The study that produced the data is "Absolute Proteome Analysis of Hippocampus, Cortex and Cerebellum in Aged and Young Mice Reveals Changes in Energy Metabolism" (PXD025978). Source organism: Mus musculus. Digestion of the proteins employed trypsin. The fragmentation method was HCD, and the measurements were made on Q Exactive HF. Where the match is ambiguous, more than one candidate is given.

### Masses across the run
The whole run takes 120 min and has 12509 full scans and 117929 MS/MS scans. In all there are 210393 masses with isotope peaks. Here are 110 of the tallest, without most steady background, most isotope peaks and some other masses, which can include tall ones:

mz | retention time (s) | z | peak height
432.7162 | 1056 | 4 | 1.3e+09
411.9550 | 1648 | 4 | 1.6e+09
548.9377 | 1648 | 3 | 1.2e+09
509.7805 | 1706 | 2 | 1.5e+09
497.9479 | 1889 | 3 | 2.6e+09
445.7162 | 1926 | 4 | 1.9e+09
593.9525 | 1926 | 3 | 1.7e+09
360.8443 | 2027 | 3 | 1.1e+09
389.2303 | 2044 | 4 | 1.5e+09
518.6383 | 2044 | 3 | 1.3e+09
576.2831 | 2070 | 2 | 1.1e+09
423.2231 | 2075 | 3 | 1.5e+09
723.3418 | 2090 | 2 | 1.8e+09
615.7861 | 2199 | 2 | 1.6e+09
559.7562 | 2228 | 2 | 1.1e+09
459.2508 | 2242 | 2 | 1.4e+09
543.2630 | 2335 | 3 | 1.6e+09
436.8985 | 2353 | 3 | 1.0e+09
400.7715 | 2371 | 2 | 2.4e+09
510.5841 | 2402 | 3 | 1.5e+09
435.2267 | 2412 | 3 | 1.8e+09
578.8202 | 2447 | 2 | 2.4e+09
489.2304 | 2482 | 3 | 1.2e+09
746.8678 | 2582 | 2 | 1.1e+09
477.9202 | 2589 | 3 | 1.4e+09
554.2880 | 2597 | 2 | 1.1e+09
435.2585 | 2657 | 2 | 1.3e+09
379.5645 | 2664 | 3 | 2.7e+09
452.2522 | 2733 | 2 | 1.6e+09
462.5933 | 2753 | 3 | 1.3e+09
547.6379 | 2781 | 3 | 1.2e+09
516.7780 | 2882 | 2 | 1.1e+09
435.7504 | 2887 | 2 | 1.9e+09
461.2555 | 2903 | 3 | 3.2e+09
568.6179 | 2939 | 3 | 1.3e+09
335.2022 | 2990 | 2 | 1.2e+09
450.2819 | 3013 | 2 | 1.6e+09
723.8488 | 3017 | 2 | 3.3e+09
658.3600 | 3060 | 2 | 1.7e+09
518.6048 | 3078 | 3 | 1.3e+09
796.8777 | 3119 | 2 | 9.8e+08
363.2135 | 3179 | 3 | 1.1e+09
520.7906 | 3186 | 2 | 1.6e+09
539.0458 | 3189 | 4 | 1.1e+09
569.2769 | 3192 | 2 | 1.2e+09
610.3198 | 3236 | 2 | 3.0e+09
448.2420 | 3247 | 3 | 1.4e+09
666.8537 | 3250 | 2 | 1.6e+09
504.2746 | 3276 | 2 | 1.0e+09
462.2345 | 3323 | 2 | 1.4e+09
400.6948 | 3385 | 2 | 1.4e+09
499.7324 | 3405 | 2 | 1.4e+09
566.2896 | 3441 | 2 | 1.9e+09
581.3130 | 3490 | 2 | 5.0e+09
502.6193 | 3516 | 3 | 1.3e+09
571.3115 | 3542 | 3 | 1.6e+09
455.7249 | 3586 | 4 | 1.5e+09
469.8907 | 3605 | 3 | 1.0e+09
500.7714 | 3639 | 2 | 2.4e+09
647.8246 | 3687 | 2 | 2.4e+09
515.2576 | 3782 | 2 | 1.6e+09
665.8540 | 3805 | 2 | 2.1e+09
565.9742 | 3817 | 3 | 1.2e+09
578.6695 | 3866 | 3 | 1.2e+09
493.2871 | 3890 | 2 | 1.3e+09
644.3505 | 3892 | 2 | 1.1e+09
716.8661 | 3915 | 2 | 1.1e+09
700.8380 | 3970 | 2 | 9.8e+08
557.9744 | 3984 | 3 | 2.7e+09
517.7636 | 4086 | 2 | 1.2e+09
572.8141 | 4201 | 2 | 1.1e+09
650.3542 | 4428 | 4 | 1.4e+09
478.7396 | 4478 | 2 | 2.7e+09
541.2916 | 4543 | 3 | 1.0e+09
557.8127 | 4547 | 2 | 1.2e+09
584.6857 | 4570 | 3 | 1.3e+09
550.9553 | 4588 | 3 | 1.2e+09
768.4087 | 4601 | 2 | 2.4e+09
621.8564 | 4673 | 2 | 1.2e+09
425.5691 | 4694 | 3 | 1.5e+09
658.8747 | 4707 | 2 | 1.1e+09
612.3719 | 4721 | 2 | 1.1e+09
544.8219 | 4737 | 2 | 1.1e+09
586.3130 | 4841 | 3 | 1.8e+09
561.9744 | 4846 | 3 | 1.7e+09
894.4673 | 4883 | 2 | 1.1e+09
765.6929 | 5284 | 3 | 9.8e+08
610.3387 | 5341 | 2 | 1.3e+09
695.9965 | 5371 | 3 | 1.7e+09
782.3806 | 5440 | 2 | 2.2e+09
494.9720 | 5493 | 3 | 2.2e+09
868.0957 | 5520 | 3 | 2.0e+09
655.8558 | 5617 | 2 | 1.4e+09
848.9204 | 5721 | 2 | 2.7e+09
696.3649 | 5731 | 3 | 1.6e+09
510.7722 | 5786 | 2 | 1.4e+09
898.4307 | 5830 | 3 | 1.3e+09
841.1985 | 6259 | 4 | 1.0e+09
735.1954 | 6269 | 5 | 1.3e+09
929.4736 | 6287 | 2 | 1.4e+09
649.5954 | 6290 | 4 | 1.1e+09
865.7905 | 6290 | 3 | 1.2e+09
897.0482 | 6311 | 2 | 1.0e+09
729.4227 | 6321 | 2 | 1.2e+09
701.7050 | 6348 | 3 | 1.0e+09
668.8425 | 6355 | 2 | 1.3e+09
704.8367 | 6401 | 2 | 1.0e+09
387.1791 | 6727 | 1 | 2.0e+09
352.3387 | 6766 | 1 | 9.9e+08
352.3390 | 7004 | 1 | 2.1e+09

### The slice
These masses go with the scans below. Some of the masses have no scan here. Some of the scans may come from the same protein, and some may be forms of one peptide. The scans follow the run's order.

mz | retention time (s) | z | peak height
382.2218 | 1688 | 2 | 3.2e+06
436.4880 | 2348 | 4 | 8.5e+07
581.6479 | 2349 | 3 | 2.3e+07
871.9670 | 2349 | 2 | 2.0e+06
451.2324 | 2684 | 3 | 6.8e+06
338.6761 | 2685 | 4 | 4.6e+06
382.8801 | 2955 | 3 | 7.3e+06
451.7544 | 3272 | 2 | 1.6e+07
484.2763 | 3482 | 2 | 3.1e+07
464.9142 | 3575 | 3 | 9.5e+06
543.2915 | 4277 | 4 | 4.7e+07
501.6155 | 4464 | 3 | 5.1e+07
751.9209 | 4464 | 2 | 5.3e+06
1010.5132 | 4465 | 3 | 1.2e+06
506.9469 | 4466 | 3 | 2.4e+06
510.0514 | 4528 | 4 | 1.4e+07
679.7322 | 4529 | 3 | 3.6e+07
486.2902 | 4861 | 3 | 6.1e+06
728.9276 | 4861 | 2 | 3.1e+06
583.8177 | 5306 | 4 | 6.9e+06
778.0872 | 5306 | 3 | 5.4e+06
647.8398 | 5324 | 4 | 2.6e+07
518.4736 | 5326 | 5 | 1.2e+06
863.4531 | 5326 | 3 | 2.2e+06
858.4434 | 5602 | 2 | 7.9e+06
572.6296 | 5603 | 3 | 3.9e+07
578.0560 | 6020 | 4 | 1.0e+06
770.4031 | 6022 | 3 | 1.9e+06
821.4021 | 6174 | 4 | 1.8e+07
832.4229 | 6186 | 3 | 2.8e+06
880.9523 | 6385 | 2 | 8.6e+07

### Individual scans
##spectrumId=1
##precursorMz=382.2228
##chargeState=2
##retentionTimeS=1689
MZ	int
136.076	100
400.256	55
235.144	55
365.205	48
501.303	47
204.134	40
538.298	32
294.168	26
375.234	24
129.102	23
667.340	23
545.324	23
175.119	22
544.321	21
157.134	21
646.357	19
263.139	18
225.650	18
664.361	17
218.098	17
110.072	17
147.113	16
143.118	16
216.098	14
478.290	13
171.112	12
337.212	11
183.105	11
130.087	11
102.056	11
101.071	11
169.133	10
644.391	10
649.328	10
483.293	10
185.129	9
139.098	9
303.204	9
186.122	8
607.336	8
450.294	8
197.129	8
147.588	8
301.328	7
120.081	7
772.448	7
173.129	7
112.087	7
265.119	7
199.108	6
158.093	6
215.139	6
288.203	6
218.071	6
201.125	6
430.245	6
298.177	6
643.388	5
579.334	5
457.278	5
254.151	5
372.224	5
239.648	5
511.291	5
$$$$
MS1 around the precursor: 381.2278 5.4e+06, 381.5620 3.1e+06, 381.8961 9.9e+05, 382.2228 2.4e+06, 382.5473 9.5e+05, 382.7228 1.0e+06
Hits:
  VYTPVGK (prob. 99%)
From: Puromycin-sensitive aminopeptidase (Npepps, Q11011)
Explained peaks: 129.10 -> y1-H2O, 130.09 -> y1-NH3, 136.08 -> Y immonium, 147.11 -> y1, 186.12 -> y2-H2O, 204.13 -> y2, 235.14 -> a2, 254.15 -> internal-PVG, 263.14 -> b2, 298.18 -> internal-TPV, 303.20 -> y3, 400.26 -> y4, 483.29 -> y5-H2O, 501.30 -> y5, 646.36 -> y6-H2O, 664.36 -> y6

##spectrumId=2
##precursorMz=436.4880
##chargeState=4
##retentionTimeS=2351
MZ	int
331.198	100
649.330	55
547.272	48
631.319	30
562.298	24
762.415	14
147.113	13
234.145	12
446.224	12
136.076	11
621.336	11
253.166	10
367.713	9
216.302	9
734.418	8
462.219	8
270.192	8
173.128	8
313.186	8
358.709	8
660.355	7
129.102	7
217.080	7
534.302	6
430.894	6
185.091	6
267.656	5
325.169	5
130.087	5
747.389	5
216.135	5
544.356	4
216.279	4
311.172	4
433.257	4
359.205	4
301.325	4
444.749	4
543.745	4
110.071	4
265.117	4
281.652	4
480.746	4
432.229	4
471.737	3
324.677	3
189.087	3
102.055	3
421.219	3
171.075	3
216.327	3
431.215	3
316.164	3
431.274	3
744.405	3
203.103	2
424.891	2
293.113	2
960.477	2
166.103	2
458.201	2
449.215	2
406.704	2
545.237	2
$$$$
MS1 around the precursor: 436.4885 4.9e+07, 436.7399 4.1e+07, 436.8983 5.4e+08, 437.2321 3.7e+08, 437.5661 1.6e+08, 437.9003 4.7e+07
Hits:
  RDADSIHQYLLQRK (prob. 90%)
From: Puromycin-sensitive aminopeptidase (Npepps, Q11011)
Explained peaks: 110.07 -> H immonium, 129.10 -> y1-H2O, 130.09 -> y1-NH3, 136.08 -> Y immonium, 147.11 -> y1, 431.27 -> y3, 432.23 -> precursor-NH3++++, 458.20 -> b4, 462.22 -> b8++, 543.75 -> b9++, 544.36 -> y4, 545.24 -> b5
Probably mixed in: IRYESLTDPSK/3 at m/z 436.90, with 234.15 -> y2, 270.19 -> b2, 331.20 -> y3, 433.26 -> b3, 446.22 -> y4, 547.27 -> y5, 562.30 -> b4, 649.33 -> b5, 660.36 -> y6, 747.39 -> y7, 762.42 -> b6

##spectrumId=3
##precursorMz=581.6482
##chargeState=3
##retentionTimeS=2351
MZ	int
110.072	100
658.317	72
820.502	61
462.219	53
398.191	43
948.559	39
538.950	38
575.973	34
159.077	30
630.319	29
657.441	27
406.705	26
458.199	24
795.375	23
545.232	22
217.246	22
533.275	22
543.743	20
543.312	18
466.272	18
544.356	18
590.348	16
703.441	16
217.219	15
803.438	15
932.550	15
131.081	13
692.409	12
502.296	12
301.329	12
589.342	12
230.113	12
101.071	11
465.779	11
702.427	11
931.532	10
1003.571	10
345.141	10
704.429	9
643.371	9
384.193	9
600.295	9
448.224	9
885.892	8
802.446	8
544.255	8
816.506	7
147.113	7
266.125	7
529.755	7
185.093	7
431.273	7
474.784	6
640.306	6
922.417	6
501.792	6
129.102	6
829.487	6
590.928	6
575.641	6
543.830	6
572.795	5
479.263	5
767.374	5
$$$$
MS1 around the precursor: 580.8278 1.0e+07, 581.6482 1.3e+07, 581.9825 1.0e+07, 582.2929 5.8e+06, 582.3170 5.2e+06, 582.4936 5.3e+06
Same neutral mass as scan 2, at another charge and at about the same time. Recurring here: scan 2's b4, b5, b8++, y1, y3 and y4.
Hits:
  RDADSIHQYLLQRK (prob. 99%)
From: Puromycin-sensitive aminopeptidase (Npepps, Q11011)
Explained peaks: 101.07 -> Q immonium, 110.07 -> H immonium, 129.10 -> y1-H2O, 147.11 -> y1, 266.13 -> internal-HQ, 398.19 -> b7++, 431.27 -> y3, 458.20 -> b4, 462.22 -> b8++, 466.27 -> y7-NH3++, 474.78 -> y7++, 543.31 -> y8++, 544.36 -> y4, 545.23 -> b5, 575.64 -> precursor-H2O+++, 575.97 -> precursor-NH3+++, 600.30 -> b10++, 630.32 -> a6, 640.31 -> b6-H2O, 643.37 -> y10++, 657.44 -> y5, 658.32 -> b6, 767.37 -> a7, 795.38 -> b7, 820.50 -> y6, 931.53 -> y7-NH3, 948.56 -> y7
Probably mixed in: SAADLISQARK/2 at m/z 580.32, with 159.08 -> b2, 230.11 -> b3, 345.14 -> b4, 589.34 -> y5, 702.43 -> y6

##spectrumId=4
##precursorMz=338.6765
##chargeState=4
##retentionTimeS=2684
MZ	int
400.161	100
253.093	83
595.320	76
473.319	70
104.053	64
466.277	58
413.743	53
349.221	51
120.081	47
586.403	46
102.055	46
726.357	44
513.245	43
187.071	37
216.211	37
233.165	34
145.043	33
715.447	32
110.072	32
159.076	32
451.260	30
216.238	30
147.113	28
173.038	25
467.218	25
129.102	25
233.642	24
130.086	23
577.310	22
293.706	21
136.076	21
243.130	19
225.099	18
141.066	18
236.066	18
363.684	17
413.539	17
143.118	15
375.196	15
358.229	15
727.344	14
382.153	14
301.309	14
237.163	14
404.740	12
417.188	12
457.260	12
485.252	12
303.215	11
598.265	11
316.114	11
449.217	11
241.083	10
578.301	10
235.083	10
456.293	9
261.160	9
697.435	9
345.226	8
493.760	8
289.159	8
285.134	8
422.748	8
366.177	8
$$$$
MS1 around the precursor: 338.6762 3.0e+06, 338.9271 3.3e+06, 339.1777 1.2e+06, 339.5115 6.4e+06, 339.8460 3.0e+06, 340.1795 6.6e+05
Hits:
  IDHFIMEYRK (prob. 99%)
From: FSD1-like protein (Fsd1l, Q8BYN5)
Explained peaks: 102.06 -> E immonium, 104.05 -> M immonium, 110.07 -> H immonium, 120.08 -> F immonium, 129.10 -> y1-H2O, 130.09 -> y1-NH3, 136.08 -> Y immonium, 147.11 -> y1, 233.64 -> y3++, 289.16 -> y4-H2O++, 303.22 -> y2, 363.68 -> y5++, 366.18 -> b3, 375.20 -> y8+++, 400.16 -> internal-DHF, 413.54 -> y9+++, 449.22 -> internal-EYR, 466.28 -> y3, 485.25 -> y7-NH3++, 493.76 -> y7++, 513.25 -> b4, 577.31 -> y4-H2O, 595.32 -> y4, 726.36 -> y5

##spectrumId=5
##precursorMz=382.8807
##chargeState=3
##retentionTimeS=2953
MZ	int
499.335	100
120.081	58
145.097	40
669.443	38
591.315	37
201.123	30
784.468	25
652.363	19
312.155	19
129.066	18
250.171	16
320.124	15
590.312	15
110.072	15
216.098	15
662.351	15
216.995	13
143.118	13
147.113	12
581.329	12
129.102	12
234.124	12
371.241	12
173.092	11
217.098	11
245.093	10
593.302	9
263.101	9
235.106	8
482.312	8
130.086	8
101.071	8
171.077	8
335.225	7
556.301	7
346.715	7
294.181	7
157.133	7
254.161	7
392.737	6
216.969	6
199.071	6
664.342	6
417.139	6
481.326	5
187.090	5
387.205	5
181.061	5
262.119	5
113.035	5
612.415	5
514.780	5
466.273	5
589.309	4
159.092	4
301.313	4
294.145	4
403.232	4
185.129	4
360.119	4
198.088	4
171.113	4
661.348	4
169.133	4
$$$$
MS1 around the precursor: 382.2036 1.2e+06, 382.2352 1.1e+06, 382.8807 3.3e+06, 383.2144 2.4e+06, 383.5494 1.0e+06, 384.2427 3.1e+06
Hits:
  TNFDGLPRVK (prob. 99%)
From: FSD1-like protein (Fsd1l, Q8BYN5)
Explained peaks: 120.08 -> F immonium, 129.10 -> y1-H2O, 130.09 -> y1-NH3, 147.11 -> y1, 198.09 -> b2-H2O, 199.07 -> b2-NH3, 216.10 -> b2, 250.17 -> y4++, 320.12 -> internal-FDG, 335.23 -> y6++, 392.74 -> y7++, 466.27 -> y8++, 481.33 -> y4-H2O, 482.31 -> y4-NH3, 499.34 -> y4, 514.78 -> y9-NH3++, 612.42 -> y5, 669.44 -> y6, 784.47 -> y7

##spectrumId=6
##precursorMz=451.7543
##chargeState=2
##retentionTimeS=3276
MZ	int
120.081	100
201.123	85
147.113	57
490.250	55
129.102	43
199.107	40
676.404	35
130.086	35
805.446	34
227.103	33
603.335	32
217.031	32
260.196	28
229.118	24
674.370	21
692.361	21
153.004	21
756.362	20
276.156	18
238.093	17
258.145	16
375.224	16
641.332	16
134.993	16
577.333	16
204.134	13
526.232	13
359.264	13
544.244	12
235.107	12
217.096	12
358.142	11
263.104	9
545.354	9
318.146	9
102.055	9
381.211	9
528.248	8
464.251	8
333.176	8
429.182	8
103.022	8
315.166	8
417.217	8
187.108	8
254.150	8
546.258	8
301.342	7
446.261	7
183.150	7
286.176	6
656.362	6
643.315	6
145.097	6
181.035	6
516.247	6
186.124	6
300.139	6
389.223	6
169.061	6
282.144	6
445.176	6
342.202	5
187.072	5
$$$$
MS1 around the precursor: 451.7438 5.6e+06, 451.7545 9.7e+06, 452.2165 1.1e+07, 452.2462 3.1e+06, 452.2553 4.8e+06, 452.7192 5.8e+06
Hits:
  PEMSVVLK (prob. 99%)
From: Puromycin-sensitive aminopeptidase (Npepps, Q11011)
Explained peaks: 102.06 -> E immonium, 129.10 -> y1-H2O, 130.09 -> y1-NH3, 147.11 -> y1, 199.11 -> a2, 227.10 -> b2, 260.20 -> y2, 286.18 -> internal-SVV, 300.14 -> internal-MSV-H2O, 318.15 -> internal-MSV, 358.14 -> b3, 359.26 -> y3, 417.22 -> internal-MSVV, 445.18 -> b4, 516.25 -> a5, 526.23 -> b5-H2O, 544.24 -> b5, 643.32 -> b6, 676.40 -> y6, 805.45 -> y7

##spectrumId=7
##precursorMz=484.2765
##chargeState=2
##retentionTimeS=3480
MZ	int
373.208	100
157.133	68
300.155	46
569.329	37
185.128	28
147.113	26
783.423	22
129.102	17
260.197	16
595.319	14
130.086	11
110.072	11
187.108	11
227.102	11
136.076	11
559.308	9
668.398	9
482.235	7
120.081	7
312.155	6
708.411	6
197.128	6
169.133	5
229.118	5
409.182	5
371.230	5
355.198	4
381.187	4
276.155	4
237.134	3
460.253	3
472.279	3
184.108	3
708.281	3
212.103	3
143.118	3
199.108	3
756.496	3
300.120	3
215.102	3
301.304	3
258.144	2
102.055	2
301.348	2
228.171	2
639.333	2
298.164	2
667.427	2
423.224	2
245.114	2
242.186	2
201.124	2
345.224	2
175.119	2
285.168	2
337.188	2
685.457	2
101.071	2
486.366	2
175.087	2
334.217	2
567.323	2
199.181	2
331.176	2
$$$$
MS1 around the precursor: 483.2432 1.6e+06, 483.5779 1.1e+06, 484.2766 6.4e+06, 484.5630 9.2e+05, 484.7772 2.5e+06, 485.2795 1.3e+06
Hits:
  ALDVPVPEK (prob. 99%)
From: FSD1-like protein (Fsd1l, Q8BYN5)
Explained peaks: 102.06 -> E immonium, 129.10 -> y1-H2O, 130.09 -> y1-NH3, 147.11 -> y1, 157.13 -> a2, 169.13 -> internal-VP-CO, 185.13 -> b2, 187.11 -> internal-DV-CO, 197.13 -> internal-VP, 199.11 -> internal-PE-CO, 201.12 -> internal-LD-CO, 215.10 -> internal-DV, 227.10 -> internal-PE, 229.12 -> internal-LD, 258.14 -> y2-H2O, 276.16 -> y2, 285.17 -> y5++, 300.16 -> b3, 312.16 -> internal-DVP, 355.20 -> y3-H2O, 373.21 -> y3, 423.22 -> internal-PVPE, 472.28 -> y4, 569.33 -> y5, 668.40 -> y6, 783.42 -> y7

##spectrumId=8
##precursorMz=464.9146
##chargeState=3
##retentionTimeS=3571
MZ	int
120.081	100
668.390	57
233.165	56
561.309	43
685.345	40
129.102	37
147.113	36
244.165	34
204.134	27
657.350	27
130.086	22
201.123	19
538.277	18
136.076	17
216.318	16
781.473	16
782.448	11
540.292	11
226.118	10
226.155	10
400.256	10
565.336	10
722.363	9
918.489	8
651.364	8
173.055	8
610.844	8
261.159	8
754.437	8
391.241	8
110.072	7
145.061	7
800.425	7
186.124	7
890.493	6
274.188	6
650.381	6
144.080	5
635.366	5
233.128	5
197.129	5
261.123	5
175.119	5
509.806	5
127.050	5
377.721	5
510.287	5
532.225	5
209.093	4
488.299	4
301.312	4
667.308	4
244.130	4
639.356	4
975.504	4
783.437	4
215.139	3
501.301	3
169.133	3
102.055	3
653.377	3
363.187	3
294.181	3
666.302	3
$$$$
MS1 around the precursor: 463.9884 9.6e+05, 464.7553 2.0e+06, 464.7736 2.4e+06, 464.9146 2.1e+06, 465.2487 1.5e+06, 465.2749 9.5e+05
Relative to scan 1, the neutral mass is about 629.29 Da heavier. Recurring here: that scan's y1, y2, y4 and y5.
Hits:
  DGVCVRVYTPVGK (prob. 99%)
From: Puromycin-sensitive aminopeptidase (Npepps, Q11011)
Explained peaks: 129.10 -> y1-H2O, 130.09 -> y1-NH3, 136.08 -> Y immonium, 145.06 -> a2, 147.11 -> y1, 173.06 -> b2, 186.12 -> y2-H2O, 204.13 -> y2, 244.13 -> a3, 400.26 -> y4, 501.30 -> y5, 509.81 -> y9++, 561.31 -> y10++, 610.84 -> y11++, 639.36 -> y12++

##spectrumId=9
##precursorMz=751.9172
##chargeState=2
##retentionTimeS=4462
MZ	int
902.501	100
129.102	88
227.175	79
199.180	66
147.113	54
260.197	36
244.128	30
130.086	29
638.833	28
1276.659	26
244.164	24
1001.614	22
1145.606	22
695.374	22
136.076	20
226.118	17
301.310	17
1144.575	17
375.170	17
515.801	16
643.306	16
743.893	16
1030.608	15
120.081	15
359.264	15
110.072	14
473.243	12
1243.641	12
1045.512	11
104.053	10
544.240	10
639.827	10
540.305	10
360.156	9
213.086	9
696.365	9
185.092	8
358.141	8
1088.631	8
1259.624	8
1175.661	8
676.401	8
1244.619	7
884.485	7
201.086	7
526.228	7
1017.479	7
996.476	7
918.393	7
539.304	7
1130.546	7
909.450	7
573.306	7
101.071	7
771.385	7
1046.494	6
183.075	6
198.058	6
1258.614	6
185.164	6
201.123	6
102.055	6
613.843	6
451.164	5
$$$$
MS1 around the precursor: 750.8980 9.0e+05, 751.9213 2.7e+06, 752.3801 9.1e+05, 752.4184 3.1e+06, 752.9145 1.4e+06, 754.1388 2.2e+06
Against scan 6, this peptide measures about 600.33 Da heavier. Shared peaks include scan 6's y1, y2, y3 and y6. Shifted by that mass: that scan's b4 to 1045.51 (b9 here), b5 to 1144.58 (b10 here), b6 to 1243.64 (b11 here).
Hits:
  ILMDKPEMSVVLK (prob. 99%)
From: Puromycin-sensitive aminopeptidase (Npepps, Q11011)
Explained peaks: 102.06 -> E immonium, 104.05 -> M immonium, 129.10 -> y1-H2O, 130.09 -> y1-NH3, 147.11 -> y1, 199.18 -> a2, 227.18 -> b2, 244.13 -> internal-DK, 260.20 -> y2, 358.14 -> internal-PEM, 359.26 -> y3, 360.16 -> internal-LMD, 375.17 -> internal-MDK, 473.24 -> b4, 515.80 -> y9++, 544.24 -> internal-PEMSV, 573.31 -> y10++, 638.83 -> y11++, 676.40 -> y6, 695.37 -> y12++, 884.49 -> y8-H2O, 902.50 -> y8, 1030.61 -> y9, 1045.51 -> b9, 1144.58 -> b10, 1145.61 -> y10, 1243.64 -> b11, 1259.62 -> y11-NH3, 1276.66 -> y11

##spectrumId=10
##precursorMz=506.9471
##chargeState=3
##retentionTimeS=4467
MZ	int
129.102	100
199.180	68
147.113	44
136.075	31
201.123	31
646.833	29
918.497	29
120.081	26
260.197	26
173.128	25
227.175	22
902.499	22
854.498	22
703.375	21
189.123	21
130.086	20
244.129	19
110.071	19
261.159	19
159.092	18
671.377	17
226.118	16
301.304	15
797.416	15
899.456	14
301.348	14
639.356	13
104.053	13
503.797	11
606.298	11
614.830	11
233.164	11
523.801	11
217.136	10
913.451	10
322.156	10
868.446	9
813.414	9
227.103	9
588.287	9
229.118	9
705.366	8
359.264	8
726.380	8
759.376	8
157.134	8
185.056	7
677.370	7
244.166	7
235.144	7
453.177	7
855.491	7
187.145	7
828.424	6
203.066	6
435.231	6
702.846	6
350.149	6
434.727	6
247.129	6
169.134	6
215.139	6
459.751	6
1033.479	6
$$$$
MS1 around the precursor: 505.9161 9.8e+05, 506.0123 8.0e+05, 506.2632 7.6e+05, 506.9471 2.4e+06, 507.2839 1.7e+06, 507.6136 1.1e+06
Against scan 9, the neutral mass is about 16.00 Da heavier. Shared peaks include scan 9's b2, y1, y2 and y3. Moved by the same mass, divided by the ion's charge: scan 9's y8 to 918.50, y9++ to 523.80, y11++ to 646.83, y12++ to 703.38.
Hits:
  ILMDKPEM[Oxidation]SVVLK (prob. 98%)
From: Puromycin-sensitive aminopeptidase (Npepps, Q11011)
Explained peaks: 104.05 -> M immonium, 129.10 -> y1-H2O, 130.09 -> y1-NH3, 147.11 -> y1, 199.18 -> a2, 227.18 -> b2, 260.20 -> y2, 359.26 -> y3, 459.75 -> y8++, 523.80 -> y9++, 614.83 -> y11-CH4SO++, 646.83 -> y11++, 671.38 -> y12-CH4SO++, 703.38 -> y12++, 854.50 -> y8-CH4SO, 918.50 -> y8

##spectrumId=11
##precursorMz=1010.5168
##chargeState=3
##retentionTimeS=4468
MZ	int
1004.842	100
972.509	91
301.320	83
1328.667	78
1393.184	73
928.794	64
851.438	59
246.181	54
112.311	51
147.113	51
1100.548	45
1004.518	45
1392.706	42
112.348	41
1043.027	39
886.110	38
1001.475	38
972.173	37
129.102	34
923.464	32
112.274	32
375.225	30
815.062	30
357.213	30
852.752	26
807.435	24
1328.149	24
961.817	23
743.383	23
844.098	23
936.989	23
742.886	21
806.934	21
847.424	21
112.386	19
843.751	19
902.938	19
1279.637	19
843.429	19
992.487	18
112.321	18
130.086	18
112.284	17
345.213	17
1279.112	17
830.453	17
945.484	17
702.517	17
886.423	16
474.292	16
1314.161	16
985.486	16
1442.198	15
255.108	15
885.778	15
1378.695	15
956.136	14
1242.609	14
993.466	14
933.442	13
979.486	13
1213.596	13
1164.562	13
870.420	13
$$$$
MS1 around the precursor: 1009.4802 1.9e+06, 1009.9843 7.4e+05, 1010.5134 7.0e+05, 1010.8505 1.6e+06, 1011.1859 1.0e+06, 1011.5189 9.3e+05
Hits:
  DRVALSNMNVIDRKPYPDDENLVEVK (prob. 90%)
From: Puromycin-sensitive aminopeptidase (Npepps, Q11011)
Explained peaks: 129.10 -> y1-H2O, 130.09 -> y1-NH3, 147.11 -> y1, 246.18 -> y2, 255.11 -> b2-NH3, 357.21 -> y3-H2O, 375.23 -> y3, 474.29 -> y4, 742.89 -> b13++, 743.38 -> b13++ isotope, 806.93 -> b14++, 807.44 -> b14++ isotope, 830.45 -> y7, 851.44 -> y14++, 870.42 -> b8-NH3, 936.99 -> b16++, 945.48 -> y8, 972.17 -> y25+++, 972.51 -> y25+++ isotope, 1001.48 -> b9, 1004.52 -> precursor-H2O+++, 1004.84 -> precursor-NH3+++, 1043.03 -> b18++, 1100.55 -> b10, 1213.60 -> b21-NH3++, 1328.15 -> b23++, 1328.67 -> b12, 1392.71 -> b24++, 1442.20 -> b25++

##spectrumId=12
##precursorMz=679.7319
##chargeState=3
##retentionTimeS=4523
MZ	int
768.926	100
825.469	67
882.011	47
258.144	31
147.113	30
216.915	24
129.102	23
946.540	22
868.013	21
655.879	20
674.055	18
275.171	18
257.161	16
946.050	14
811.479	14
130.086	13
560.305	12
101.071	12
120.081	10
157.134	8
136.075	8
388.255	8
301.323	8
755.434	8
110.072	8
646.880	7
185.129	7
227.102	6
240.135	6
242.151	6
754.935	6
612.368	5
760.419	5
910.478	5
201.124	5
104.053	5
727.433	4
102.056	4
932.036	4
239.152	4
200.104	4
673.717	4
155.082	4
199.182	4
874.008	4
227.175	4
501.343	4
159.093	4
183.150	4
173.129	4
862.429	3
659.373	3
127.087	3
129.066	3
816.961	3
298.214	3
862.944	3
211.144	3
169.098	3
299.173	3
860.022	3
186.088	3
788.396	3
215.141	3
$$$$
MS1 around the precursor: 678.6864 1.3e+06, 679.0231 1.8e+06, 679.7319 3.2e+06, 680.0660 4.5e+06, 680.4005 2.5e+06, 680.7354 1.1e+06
Hits:
  NRIERVLGATLSPELIQK (prob. 90%)
From: Puromycin-sensitive aminopeptidase (Npepps, Q11011)
Explained peaks: 101.07 -> Q immonium, 102.06 -> E immonium, 129.07 -> internal-GA, 129.10 -> y1-H2O, 130.09 -> y1-NH3, 147.11 -> y1, 173.13 -> internal-LS-CO, 199.18 -> internal-LI-CO, 201.12 -> internal-LS, 215.14 -> internal-TL, 227.10 -> internal-PE, 227.18 -> internal-LI, 242.15 -> internal-IQ, 257.16 -> y2-H2O, 258.14 -> y2-NH3, 275.17 -> y2, 388.26 -> y3, 501.34 -> y4, 612.37 -> b11++, 646.88 -> b12-H2O++, 655.88 -> b12++, 674.06 -> precursor-NH3+++, 727.43 -> y6, 760.42 -> b14-NH3++, 768.93 -> b14++, 816.96 -> b15-NH3++, 825.47 -> b15++, 882.01 -> b16++, 946.05 -> b17++

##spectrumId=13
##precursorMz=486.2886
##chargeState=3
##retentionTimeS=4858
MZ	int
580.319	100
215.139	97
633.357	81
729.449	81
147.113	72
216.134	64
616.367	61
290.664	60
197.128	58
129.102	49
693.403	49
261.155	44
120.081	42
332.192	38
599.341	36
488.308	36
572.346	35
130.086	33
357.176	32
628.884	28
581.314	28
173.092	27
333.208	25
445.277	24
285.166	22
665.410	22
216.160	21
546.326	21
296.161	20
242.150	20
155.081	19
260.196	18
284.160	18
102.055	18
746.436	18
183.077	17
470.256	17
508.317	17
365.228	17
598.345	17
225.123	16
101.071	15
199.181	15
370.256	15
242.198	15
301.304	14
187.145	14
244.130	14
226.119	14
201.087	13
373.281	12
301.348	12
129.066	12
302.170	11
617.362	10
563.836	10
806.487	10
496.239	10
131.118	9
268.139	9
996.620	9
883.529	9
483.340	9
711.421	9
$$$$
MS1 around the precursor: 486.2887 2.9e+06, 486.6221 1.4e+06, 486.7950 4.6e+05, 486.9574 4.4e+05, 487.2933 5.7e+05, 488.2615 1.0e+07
Hits:
  EALQRIISTLANK (prob. 99%)
From: FSD1-like protein (Fsd1l, Q8BYN5)
Explained peaks: 101.07 -> Q immonium, 102.06 -> a1, 129.10 -> y1-H2O, 130.09 -> y1-NH3, 147.11 -> y1, 173.09 -> a2, 183.08 -> b2-H2O, 187.15 -> internal-TL-CO, 197.13 -> internal-TL-H2O, 201.09 -> b2, 215.14 -> internal-TL, 242.15 -> internal-LQ, 244.13 -> y2-NH3, 261.16 -> y2, 284.16 -> internal-IST-H2O, 285.17 -> internal-QR, 290.66 -> b5-H2O++, 296.16 -> b3-H2O, 302.17 -> internal-IST, 332.19 -> y3, 445.28 -> y4, 508.32 -> y9++, 546.33 -> y5, 563.84 -> y10-NH3++, 572.35 -> y10++, 580.32 -> b5-H2O, 628.88 -> y11++, 633.36 -> y6, 693.40 -> b6-H2O, 711.42 -> b6, 746.44 -> y7, 806.49 -> b7-H2O

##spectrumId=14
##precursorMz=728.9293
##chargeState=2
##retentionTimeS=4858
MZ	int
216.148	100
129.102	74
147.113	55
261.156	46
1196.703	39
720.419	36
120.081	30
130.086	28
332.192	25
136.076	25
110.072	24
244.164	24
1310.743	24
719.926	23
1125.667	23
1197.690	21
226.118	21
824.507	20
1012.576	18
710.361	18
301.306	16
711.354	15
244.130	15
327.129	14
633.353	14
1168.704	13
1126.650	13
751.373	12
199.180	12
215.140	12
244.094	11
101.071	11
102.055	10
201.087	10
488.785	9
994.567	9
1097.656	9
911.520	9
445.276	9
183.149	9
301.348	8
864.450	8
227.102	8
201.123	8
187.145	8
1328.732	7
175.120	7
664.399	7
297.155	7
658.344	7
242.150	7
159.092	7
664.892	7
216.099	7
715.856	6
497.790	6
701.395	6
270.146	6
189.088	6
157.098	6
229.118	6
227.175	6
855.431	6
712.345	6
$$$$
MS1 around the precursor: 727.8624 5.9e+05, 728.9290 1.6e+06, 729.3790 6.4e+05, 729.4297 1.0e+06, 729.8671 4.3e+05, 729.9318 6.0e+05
Same neutral mass as scan 13, in a different charge state and at about the same time. Shared peaks include scan 13's b2, y1, y2, y3, y4 and y6.
Hits:
  EALQRIISTLANK (prob. 99%)
From: FSD1-like protein (Fsd1l, Q8BYN5)
Explained peaks: 101.07 -> Q immonium, 102.06 -> a1, 129.10 -> y1-H2O, 130.09 -> y1-NH3, 147.11 -> y1, 187.15 -> internal-TL-CO, 189.09 -> internal-ST, 199.18 -> internal-II-CO, 201.09 -> b2, 201.12 -> internal-IS, 215.14 -> internal-TL, 227.18 -> internal-II, 242.15 -> internal-LQ, 244.13 -> y2-NH3, 261.16 -> y2, 332.19 -> y3, 445.28 -> y4, 497.79 -> b9-H2O++, 633.35 -> y6, 664.40 -> y12++, 719.93 -> precursor-H2O++, 720.42 -> precursor-NH3++, 824.51 -> b7, 911.52 -> b8, 994.57 -> b9-H2O, 1012.58 -> b9, 1125.67 -> b10, 1126.65 -> y10-NH3, 1168.70 -> a11, 1196.70 -> b11, 1310.74 -> b12

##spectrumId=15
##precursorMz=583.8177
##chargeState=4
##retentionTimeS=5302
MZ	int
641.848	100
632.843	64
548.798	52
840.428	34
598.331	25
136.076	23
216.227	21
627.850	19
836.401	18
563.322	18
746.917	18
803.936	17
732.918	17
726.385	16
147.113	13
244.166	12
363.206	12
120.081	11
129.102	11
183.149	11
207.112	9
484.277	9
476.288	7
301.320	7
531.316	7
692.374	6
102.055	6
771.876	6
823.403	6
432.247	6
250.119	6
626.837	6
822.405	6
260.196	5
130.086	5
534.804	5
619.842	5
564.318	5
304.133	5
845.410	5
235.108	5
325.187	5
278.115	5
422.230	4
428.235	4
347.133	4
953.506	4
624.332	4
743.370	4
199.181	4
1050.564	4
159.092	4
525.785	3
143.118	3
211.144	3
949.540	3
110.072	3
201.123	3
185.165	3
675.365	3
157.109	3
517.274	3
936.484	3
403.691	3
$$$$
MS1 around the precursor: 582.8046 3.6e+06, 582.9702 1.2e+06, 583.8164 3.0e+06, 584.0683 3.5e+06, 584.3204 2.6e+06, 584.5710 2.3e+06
Hits:
  RPFERLPAEVSPINYSLCLK (prob. 99%)
From: Puromycin-sensitive aminopeptidase (Npepps, Q11011)
Explained peaks: 102.06 -> E immonium, 120.08 -> F immonium, 129.10 -> y1-H2O, 130.09 -> y1-NH3, 136.08 -> Y immonium, 147.11 -> y1, 183.15 -> internal-LP-CO, 201.12 -> internal-SL, 211.14 -> internal-LP, 250.12 -> internal-NY-CO, 260.20 -> y2, 278.12 -> internal-NY, 304.13 -> internal-SLC, 325.19 -> internal-PIN, 363.21 -> y3, 428.24 -> b11+++, 476.29 -> y4, 484.28 -> b8++, 517.27 -> y9-NH3++, 525.79 -> y9++, 548.80 -> b9++, 563.32 -> y5, 598.33 -> b10++, 632.84 -> b11-H2O++, 641.85 -> b11++, 726.39 -> y6, 746.92 -> b13++, 803.94 -> b14++, 823.40 -> y7-NH3, 840.43 -> y7, 936.48 -> y8-NH3, 949.54 -> b8-H2O, 953.51 -> y8, 1050.56 -> y9

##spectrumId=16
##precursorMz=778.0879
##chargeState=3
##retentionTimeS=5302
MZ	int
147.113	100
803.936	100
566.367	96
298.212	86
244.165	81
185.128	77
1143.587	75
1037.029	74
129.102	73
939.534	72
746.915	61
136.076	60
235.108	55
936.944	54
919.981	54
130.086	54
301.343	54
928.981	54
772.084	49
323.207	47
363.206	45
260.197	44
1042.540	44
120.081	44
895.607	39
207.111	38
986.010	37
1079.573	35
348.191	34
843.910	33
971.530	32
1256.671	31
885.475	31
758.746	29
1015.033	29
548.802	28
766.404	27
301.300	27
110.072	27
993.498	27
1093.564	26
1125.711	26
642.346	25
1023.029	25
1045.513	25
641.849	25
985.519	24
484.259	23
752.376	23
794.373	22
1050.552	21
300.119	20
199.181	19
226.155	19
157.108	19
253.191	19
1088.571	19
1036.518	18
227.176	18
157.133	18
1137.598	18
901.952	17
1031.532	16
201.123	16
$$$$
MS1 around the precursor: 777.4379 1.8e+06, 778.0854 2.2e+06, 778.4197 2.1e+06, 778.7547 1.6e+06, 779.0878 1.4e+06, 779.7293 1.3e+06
The same neutral mass as scan 15, in a different charge state and at about the same time. The peaks in common include scan 15's b9++, b11++, b13++, b14++, y1, y2, y3 and y9.
Hits:
  RPFERLPAEVSPINYSLCLK (prob. 99%)
From: Puromycin-sensitive aminopeptidase (Npepps, Q11011)
Explained peaks: 120.08 -> F immonium, 129.10 -> y1-H2O, 130.09 -> y1-NH3, 136.08 -> Y immonium, 147.11 -> y1, 260.20 -> y2, 363.21 -> y3, 548.80 -> b9++, 641.85 -> b11++, 642.35 -> b11++ isotope, 746.92 -> b13++, 772.08 -> precursor-H2O+++, 803.94 -> b14++, 885.48 -> b15++, 919.98 -> b16-H2O++, 928.98 -> b16++, 985.52 -> b17++, 1031.53 -> y18-NH3++, 1037.03 -> b18++, 1050.55 -> y9, 1079.57 -> b9-NH3, 1088.57 -> y19++, 1093.56 -> b19++, 1137.60 -> y10

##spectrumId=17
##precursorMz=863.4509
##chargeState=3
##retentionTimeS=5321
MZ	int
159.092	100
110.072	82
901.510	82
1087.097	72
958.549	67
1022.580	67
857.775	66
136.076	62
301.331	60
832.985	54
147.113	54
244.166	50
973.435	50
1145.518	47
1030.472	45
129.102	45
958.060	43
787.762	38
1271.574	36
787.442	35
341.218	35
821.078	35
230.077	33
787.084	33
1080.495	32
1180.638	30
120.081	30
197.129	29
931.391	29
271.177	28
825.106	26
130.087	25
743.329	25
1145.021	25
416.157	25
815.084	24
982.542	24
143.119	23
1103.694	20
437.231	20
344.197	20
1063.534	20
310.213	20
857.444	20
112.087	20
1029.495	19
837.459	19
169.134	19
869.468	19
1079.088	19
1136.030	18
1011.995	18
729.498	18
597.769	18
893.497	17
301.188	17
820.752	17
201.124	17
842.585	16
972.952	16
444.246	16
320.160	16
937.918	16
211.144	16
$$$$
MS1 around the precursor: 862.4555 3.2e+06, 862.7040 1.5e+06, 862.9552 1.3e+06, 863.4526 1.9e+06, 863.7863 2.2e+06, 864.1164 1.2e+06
Hits:
  DNWEELHNRYQGGFLISRLIK (prob. 99%)
From: Puromycin-sensitive aminopeptidase (Npepps, Q11011)
Explained peaks: 110.07 -> H immonium, 112.09 -> R-NH3 immonium, 120.08 -> F immonium, 129.10 -> y1-H2O, 130.09 -> y1-NH3, 136.08 -> Y immonium, 147.11 -> y1, 159.09 -> W immonium, 201.12 -> internal-IS, 230.08 -> b2, 416.16 -> b3, 597.77 -> b9++, 729.50 -> y6, 743.33 -> b11++, 825.11 -> y20+++, 832.99 -> y14++, 842.59 -> y7, 857.44 -> precursor-H2O+++, 857.78 -> precursor-NH3+++, 901.51 -> y15++, 958.06 -> y16++, 1022.58 -> y17++, 1087.10 -> y18++, 1103.69 -> y10

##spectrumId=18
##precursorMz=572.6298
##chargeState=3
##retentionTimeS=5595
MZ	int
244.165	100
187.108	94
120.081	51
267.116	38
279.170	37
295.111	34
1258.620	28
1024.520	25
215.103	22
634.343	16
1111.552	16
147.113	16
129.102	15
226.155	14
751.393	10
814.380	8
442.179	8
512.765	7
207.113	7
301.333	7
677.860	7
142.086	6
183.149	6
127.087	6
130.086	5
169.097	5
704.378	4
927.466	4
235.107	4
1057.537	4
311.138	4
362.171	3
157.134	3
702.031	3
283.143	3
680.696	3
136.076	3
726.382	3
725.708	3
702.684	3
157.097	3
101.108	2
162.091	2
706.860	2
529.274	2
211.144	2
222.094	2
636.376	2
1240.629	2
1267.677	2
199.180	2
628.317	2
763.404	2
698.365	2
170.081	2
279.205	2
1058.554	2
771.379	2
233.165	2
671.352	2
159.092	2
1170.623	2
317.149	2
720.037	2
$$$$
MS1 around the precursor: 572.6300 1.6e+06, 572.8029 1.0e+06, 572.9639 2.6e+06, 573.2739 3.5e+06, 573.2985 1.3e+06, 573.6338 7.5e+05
Hits:
  DVFSPIGERLGWDPK (prob. 99%)
From: Puromycin-sensitive aminopeptidase (Npepps, Q11011)
Explained peaks: 101.11 -> K immonium, 120.08 -> F immonium, 129.10 -> y1-H2O, 130.09 -> y1-NH3, 147.11 -> y1, 159.09 -> W immonium, 183.15 -> internal-PI-CO, 187.11 -> a2, 207.11 -> internal-FS-CO, 211.14 -> internal-PI, 215.10 -> b2, 226.16 -> y2-H2O, 235.11 -> internal-FS, 244.17 -> y2, 362.17 -> b3, 529.27 -> y9++, 634.34 -> y11++, 677.86 -> y12++, 751.39 -> y13++, 1057.54 -> y9, 1170.62 -> y10, 1267.68 -> y11

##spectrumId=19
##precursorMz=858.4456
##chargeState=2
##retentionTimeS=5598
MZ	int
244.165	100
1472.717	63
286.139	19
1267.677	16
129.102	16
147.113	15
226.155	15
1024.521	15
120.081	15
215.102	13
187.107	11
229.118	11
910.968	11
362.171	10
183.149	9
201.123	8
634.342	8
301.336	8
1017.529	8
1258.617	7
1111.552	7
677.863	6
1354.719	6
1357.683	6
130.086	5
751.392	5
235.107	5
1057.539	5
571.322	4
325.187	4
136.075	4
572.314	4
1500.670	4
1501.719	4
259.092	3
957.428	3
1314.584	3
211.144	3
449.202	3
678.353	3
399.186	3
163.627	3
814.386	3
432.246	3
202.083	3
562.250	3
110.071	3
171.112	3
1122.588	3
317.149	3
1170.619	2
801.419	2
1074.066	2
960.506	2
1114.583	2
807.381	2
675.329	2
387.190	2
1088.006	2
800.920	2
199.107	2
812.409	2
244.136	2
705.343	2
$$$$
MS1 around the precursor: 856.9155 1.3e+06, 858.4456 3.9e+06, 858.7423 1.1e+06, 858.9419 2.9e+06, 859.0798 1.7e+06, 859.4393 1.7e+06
The same neutral mass as scan 18, in a different charge state and at about the same time. Shared peaks include that scan's y1, y2, y9, y10, y11, y11++, y12++ and y13++.
Hits:
  DVFSPIGERLGWDPK (prob. 90%)
From: Puromycin-sensitive aminopeptidase (Npepps, Q11011)
Explained peaks: 120.08 -> F immonium, 129.10 -> y1-H2O, 130.09 -> y1-NH3, 147.11 -> y1, 171.11 -> internal-IG, 183.15 -> internal-PI-CO, 187.11 -> a2, 211.14 -> internal-PI, 215.10 -> b2, 226.16 -> y2-H2O, 235.11 -> internal-FS, 244.17 -> y2, 362.17 -> b3, 449.20 -> b4, 634.34 -> y11++, 677.86 -> y12++, 751.39 -> y13++, 800.92 -> y14++, 801.42 -> y14++ isotope, 1057.54 -> y9, 1114.58 -> b10, 1170.62 -> y10, 1267.68 -> y11, 1354.72 -> y12, 1357.68 -> b12, 1472.72 -> b13

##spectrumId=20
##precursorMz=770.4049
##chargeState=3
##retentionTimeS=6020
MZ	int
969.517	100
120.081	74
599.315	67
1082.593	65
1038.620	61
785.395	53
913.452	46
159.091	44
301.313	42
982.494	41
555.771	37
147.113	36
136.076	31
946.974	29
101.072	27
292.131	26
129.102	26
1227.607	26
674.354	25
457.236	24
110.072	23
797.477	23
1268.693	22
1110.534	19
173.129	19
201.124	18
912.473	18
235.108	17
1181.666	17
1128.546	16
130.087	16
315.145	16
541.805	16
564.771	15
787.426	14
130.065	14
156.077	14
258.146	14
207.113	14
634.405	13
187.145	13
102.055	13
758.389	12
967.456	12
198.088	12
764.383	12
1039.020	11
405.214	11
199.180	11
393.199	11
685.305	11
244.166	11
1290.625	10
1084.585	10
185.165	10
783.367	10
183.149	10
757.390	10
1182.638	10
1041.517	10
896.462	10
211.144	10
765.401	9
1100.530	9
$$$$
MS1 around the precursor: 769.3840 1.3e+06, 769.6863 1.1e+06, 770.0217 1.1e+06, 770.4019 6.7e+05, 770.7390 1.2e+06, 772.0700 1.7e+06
Hits:
  RAEEIWQQSVIGDYLARFK (prob. 99%)
From: Nucleolar transcription factor 1 (Ubtf, P25976)
Explained peaks: 101.07 -> Q immonium, 102.06 -> E immonium, 120.08 -> F immonium, 129.10 -> y1-H2O, 130.09 -> y1-NH3, 136.08 -> Y immonium, 147.11 -> y1, 159.09 -> W immonium, 235.11 -> b4-NH3++, 315.15 -> internal-WQ, 393.20 -> b6++, 457.24 -> b7++, 541.81 -> y9++, 555.77 -> b9-H2O++, 564.77 -> b9++, 599.32 -> b5, 634.41 -> y5, 785.40 -> b6, 797.48 -> y6, 913.45 -> b7, 969.52 -> y8, 1041.52 -> b8, 1082.59 -> y9, 1110.53 -> b9-H2O, 1128.55 -> b9, 1181.67 -> y10, 1227.61 -> b10, 1268.69 -> y11

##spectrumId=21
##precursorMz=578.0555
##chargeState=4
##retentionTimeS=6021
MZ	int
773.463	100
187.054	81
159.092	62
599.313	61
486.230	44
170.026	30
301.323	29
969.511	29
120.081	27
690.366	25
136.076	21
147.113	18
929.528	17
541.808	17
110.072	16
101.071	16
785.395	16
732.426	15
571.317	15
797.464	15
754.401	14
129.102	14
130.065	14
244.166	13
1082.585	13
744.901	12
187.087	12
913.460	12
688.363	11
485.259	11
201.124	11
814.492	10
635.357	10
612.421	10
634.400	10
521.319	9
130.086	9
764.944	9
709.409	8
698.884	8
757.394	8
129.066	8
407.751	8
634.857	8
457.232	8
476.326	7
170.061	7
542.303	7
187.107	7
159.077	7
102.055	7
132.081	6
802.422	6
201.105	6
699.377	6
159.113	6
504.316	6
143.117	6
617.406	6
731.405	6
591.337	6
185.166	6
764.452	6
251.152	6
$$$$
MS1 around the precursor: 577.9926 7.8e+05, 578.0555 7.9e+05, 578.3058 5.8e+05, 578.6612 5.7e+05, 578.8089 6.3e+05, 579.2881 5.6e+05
Same neutral mass as scan 20, at another charge and at about the same time. Recurring here: that scan's b7, b7++, y1, y5, y6, y8, y9 and y9++.
Hits:
  RAEEIWQQSVIGDYLARFK (prob. 99%)
From: Nucleolar transcription factor 1 (Ubtf, P25976)
Explained peaks: 101.07 -> Q immonium, 102.06 -> E immonium, 120.08 -> F immonium, 129.10 -> y1-H2O, 130.09 -> y1-NH3, 136.08 -> Y immonium, 147.11 -> y1, 159.09 -> W immonium, 159.11 -> internal-SV-CO, 187.11 -> internal-SV, 457.23 -> b7++, 485.26 -> y8++, 486.23 -> b4, 521.32 -> y4, 541.81 -> y9++, 571.32 -> a5, 591.34 -> y10++, 599.31 -> b5, 634.40 -> y5, 634.86 -> y11++, 635.36 -> y11++ isotope, 690.37 -> b12-H2O++, 698.88 -> y12++, 754.40 -> y13-NH3++, 757.39 -> a6, 785.40 -> b6, 797.46 -> y6, 913.46 -> b7, 969.51 -> y8, 1082.59 -> y9

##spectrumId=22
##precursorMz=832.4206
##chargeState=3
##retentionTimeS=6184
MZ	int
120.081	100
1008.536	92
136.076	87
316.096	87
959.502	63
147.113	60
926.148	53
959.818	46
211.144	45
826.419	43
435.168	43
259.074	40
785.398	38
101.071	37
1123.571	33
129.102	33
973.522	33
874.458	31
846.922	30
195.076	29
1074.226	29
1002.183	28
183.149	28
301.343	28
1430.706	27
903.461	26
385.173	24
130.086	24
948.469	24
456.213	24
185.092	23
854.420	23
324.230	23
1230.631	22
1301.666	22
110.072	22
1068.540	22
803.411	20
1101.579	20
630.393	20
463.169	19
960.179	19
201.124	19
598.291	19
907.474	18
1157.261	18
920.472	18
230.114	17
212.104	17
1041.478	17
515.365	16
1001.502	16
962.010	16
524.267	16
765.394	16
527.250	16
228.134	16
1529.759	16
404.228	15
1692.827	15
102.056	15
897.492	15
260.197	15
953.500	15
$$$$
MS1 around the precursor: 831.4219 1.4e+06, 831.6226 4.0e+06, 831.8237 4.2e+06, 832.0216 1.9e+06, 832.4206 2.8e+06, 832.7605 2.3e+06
Hits:
  QM[Oxidation]GFPLIYVEAEQVEDDRVLK (prob. 99%)
From: Puromycin-sensitive aminopeptidase (Npepps, Q11011)
Explained peaks: 101.07 -> a1, 102.06 -> E immonium, 120.08 -> F immonium, 129.10 -> y1-H2O, 130.09 -> y1-NH3, 136.08 -> Y immonium, 147.11 -> y1, 183.15 -> internal-PL-CO, 211.14 -> internal-PL, 212.10 -> b2-CH4SO, 228.13 -> internal-QV, 259.07 -> b2-NH3, 260.20 -> y2, 316.10 -> b3-NH3, 324.23 -> internal-PLI, 463.17 -> b4-NH3, 515.37 -> y4, 630.39 -> y5, 765.39 -> y13++, 785.40 -> b7-H2O, 803.41 -> b7, 826.42 -> precursor-H2O+++, 846.92 -> y14++, 874.46 -> y7, 903.46 -> y15++, 948.47 -> b8-H2O, 973.52 -> y8, 1008.54 -> y17++, 1101.58 -> y9, 1230.63 -> y10, 1301.67 -> y11, 1430.71 -> y12, 1529.76 -> y13, 1692.83 -> y14

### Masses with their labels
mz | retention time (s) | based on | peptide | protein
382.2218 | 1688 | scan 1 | VYTPVGK | Npepps
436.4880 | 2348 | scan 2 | RDADSIHQYLLQRK | Npepps
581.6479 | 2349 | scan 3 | RDADSIHQYLLQRK | Npepps
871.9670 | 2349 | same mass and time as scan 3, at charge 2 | RDADSIHQYLLQRK | Npepps
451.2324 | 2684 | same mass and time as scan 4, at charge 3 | IDHFIMEYRK | Fsd1l
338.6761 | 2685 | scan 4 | IDHFIMEYRK | Fsd1l
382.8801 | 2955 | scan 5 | TNFDGLPRVK | Fsd1l
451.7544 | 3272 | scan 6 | PEMSVVLK | Npepps
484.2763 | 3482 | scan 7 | ALDVPVPEK | Fsd1l
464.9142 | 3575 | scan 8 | DGVCVRVYTPVGK | Npepps
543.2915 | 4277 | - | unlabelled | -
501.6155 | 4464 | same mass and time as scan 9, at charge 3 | ILMDKPEMSVVLK | Npepps
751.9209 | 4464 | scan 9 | ILMDKPEMSVVLK | Npepps
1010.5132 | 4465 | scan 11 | DRVALSNMNVIDRKPYPDDENLVEVK | Npepps
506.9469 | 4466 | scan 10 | ILMDKPEM[Oxidation]SVVLK | Npepps
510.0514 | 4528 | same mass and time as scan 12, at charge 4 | NRIERVLGATLSPELIQK | Npepps
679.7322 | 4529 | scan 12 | NRIERVLGATLSPELIQK | Npepps
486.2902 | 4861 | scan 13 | EALQRIISTLANK | Fsd1l
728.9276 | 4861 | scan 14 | EALQRIISTLANK | Fsd1l
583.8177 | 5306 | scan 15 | RPFERLPAEVSPINYSLCLK | Npepps
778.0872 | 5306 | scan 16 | RPFERLPAEVSPINYSLCLK | Npepps
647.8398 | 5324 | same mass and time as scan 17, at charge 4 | DNWEELHNRYQGGFLISRLIK | Npepps
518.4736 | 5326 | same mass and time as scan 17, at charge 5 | DNWEELHNRYQGGFLISRLIK | Npepps
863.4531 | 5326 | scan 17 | DNWEELHNRYQGGFLISRLIK | Npepps
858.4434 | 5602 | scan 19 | DVFSPIGERLGWDPK | Npepps
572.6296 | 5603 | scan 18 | DVFSPIGERLGWDPK | Npepps
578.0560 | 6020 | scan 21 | RAEEIWQQSVIGDYLARFK | Ubtf
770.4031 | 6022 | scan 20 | RAEEIWQQSVIGDYLARFK | Ubtf
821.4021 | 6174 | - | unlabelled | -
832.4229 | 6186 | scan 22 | QM[Oxidation]GFPLIYVEAEQVEDDRVLK | Npepps
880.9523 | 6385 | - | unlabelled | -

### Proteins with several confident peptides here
- Scans 1, 2, 3, 6, 8, 9, 10, 11, 12, 15, 16, 17, 18, 19 and 22: 11 peptides of Puromycin-sensitive aminopeptidase (Npepps, Q11011). These scans cover residues 50-69, 210-235, 263-275, 501-521, 560-572, 682-696, 778-795, 834-854 and 901-914 of its 920 residues.
- Scans 4, 5, 7, 13 and 14: 4 peptides of FSD1-like protein (Fsd1l, Q8BYN5). These scans cover residues 6-18, 195-214 and 420-428 of its 507 residues.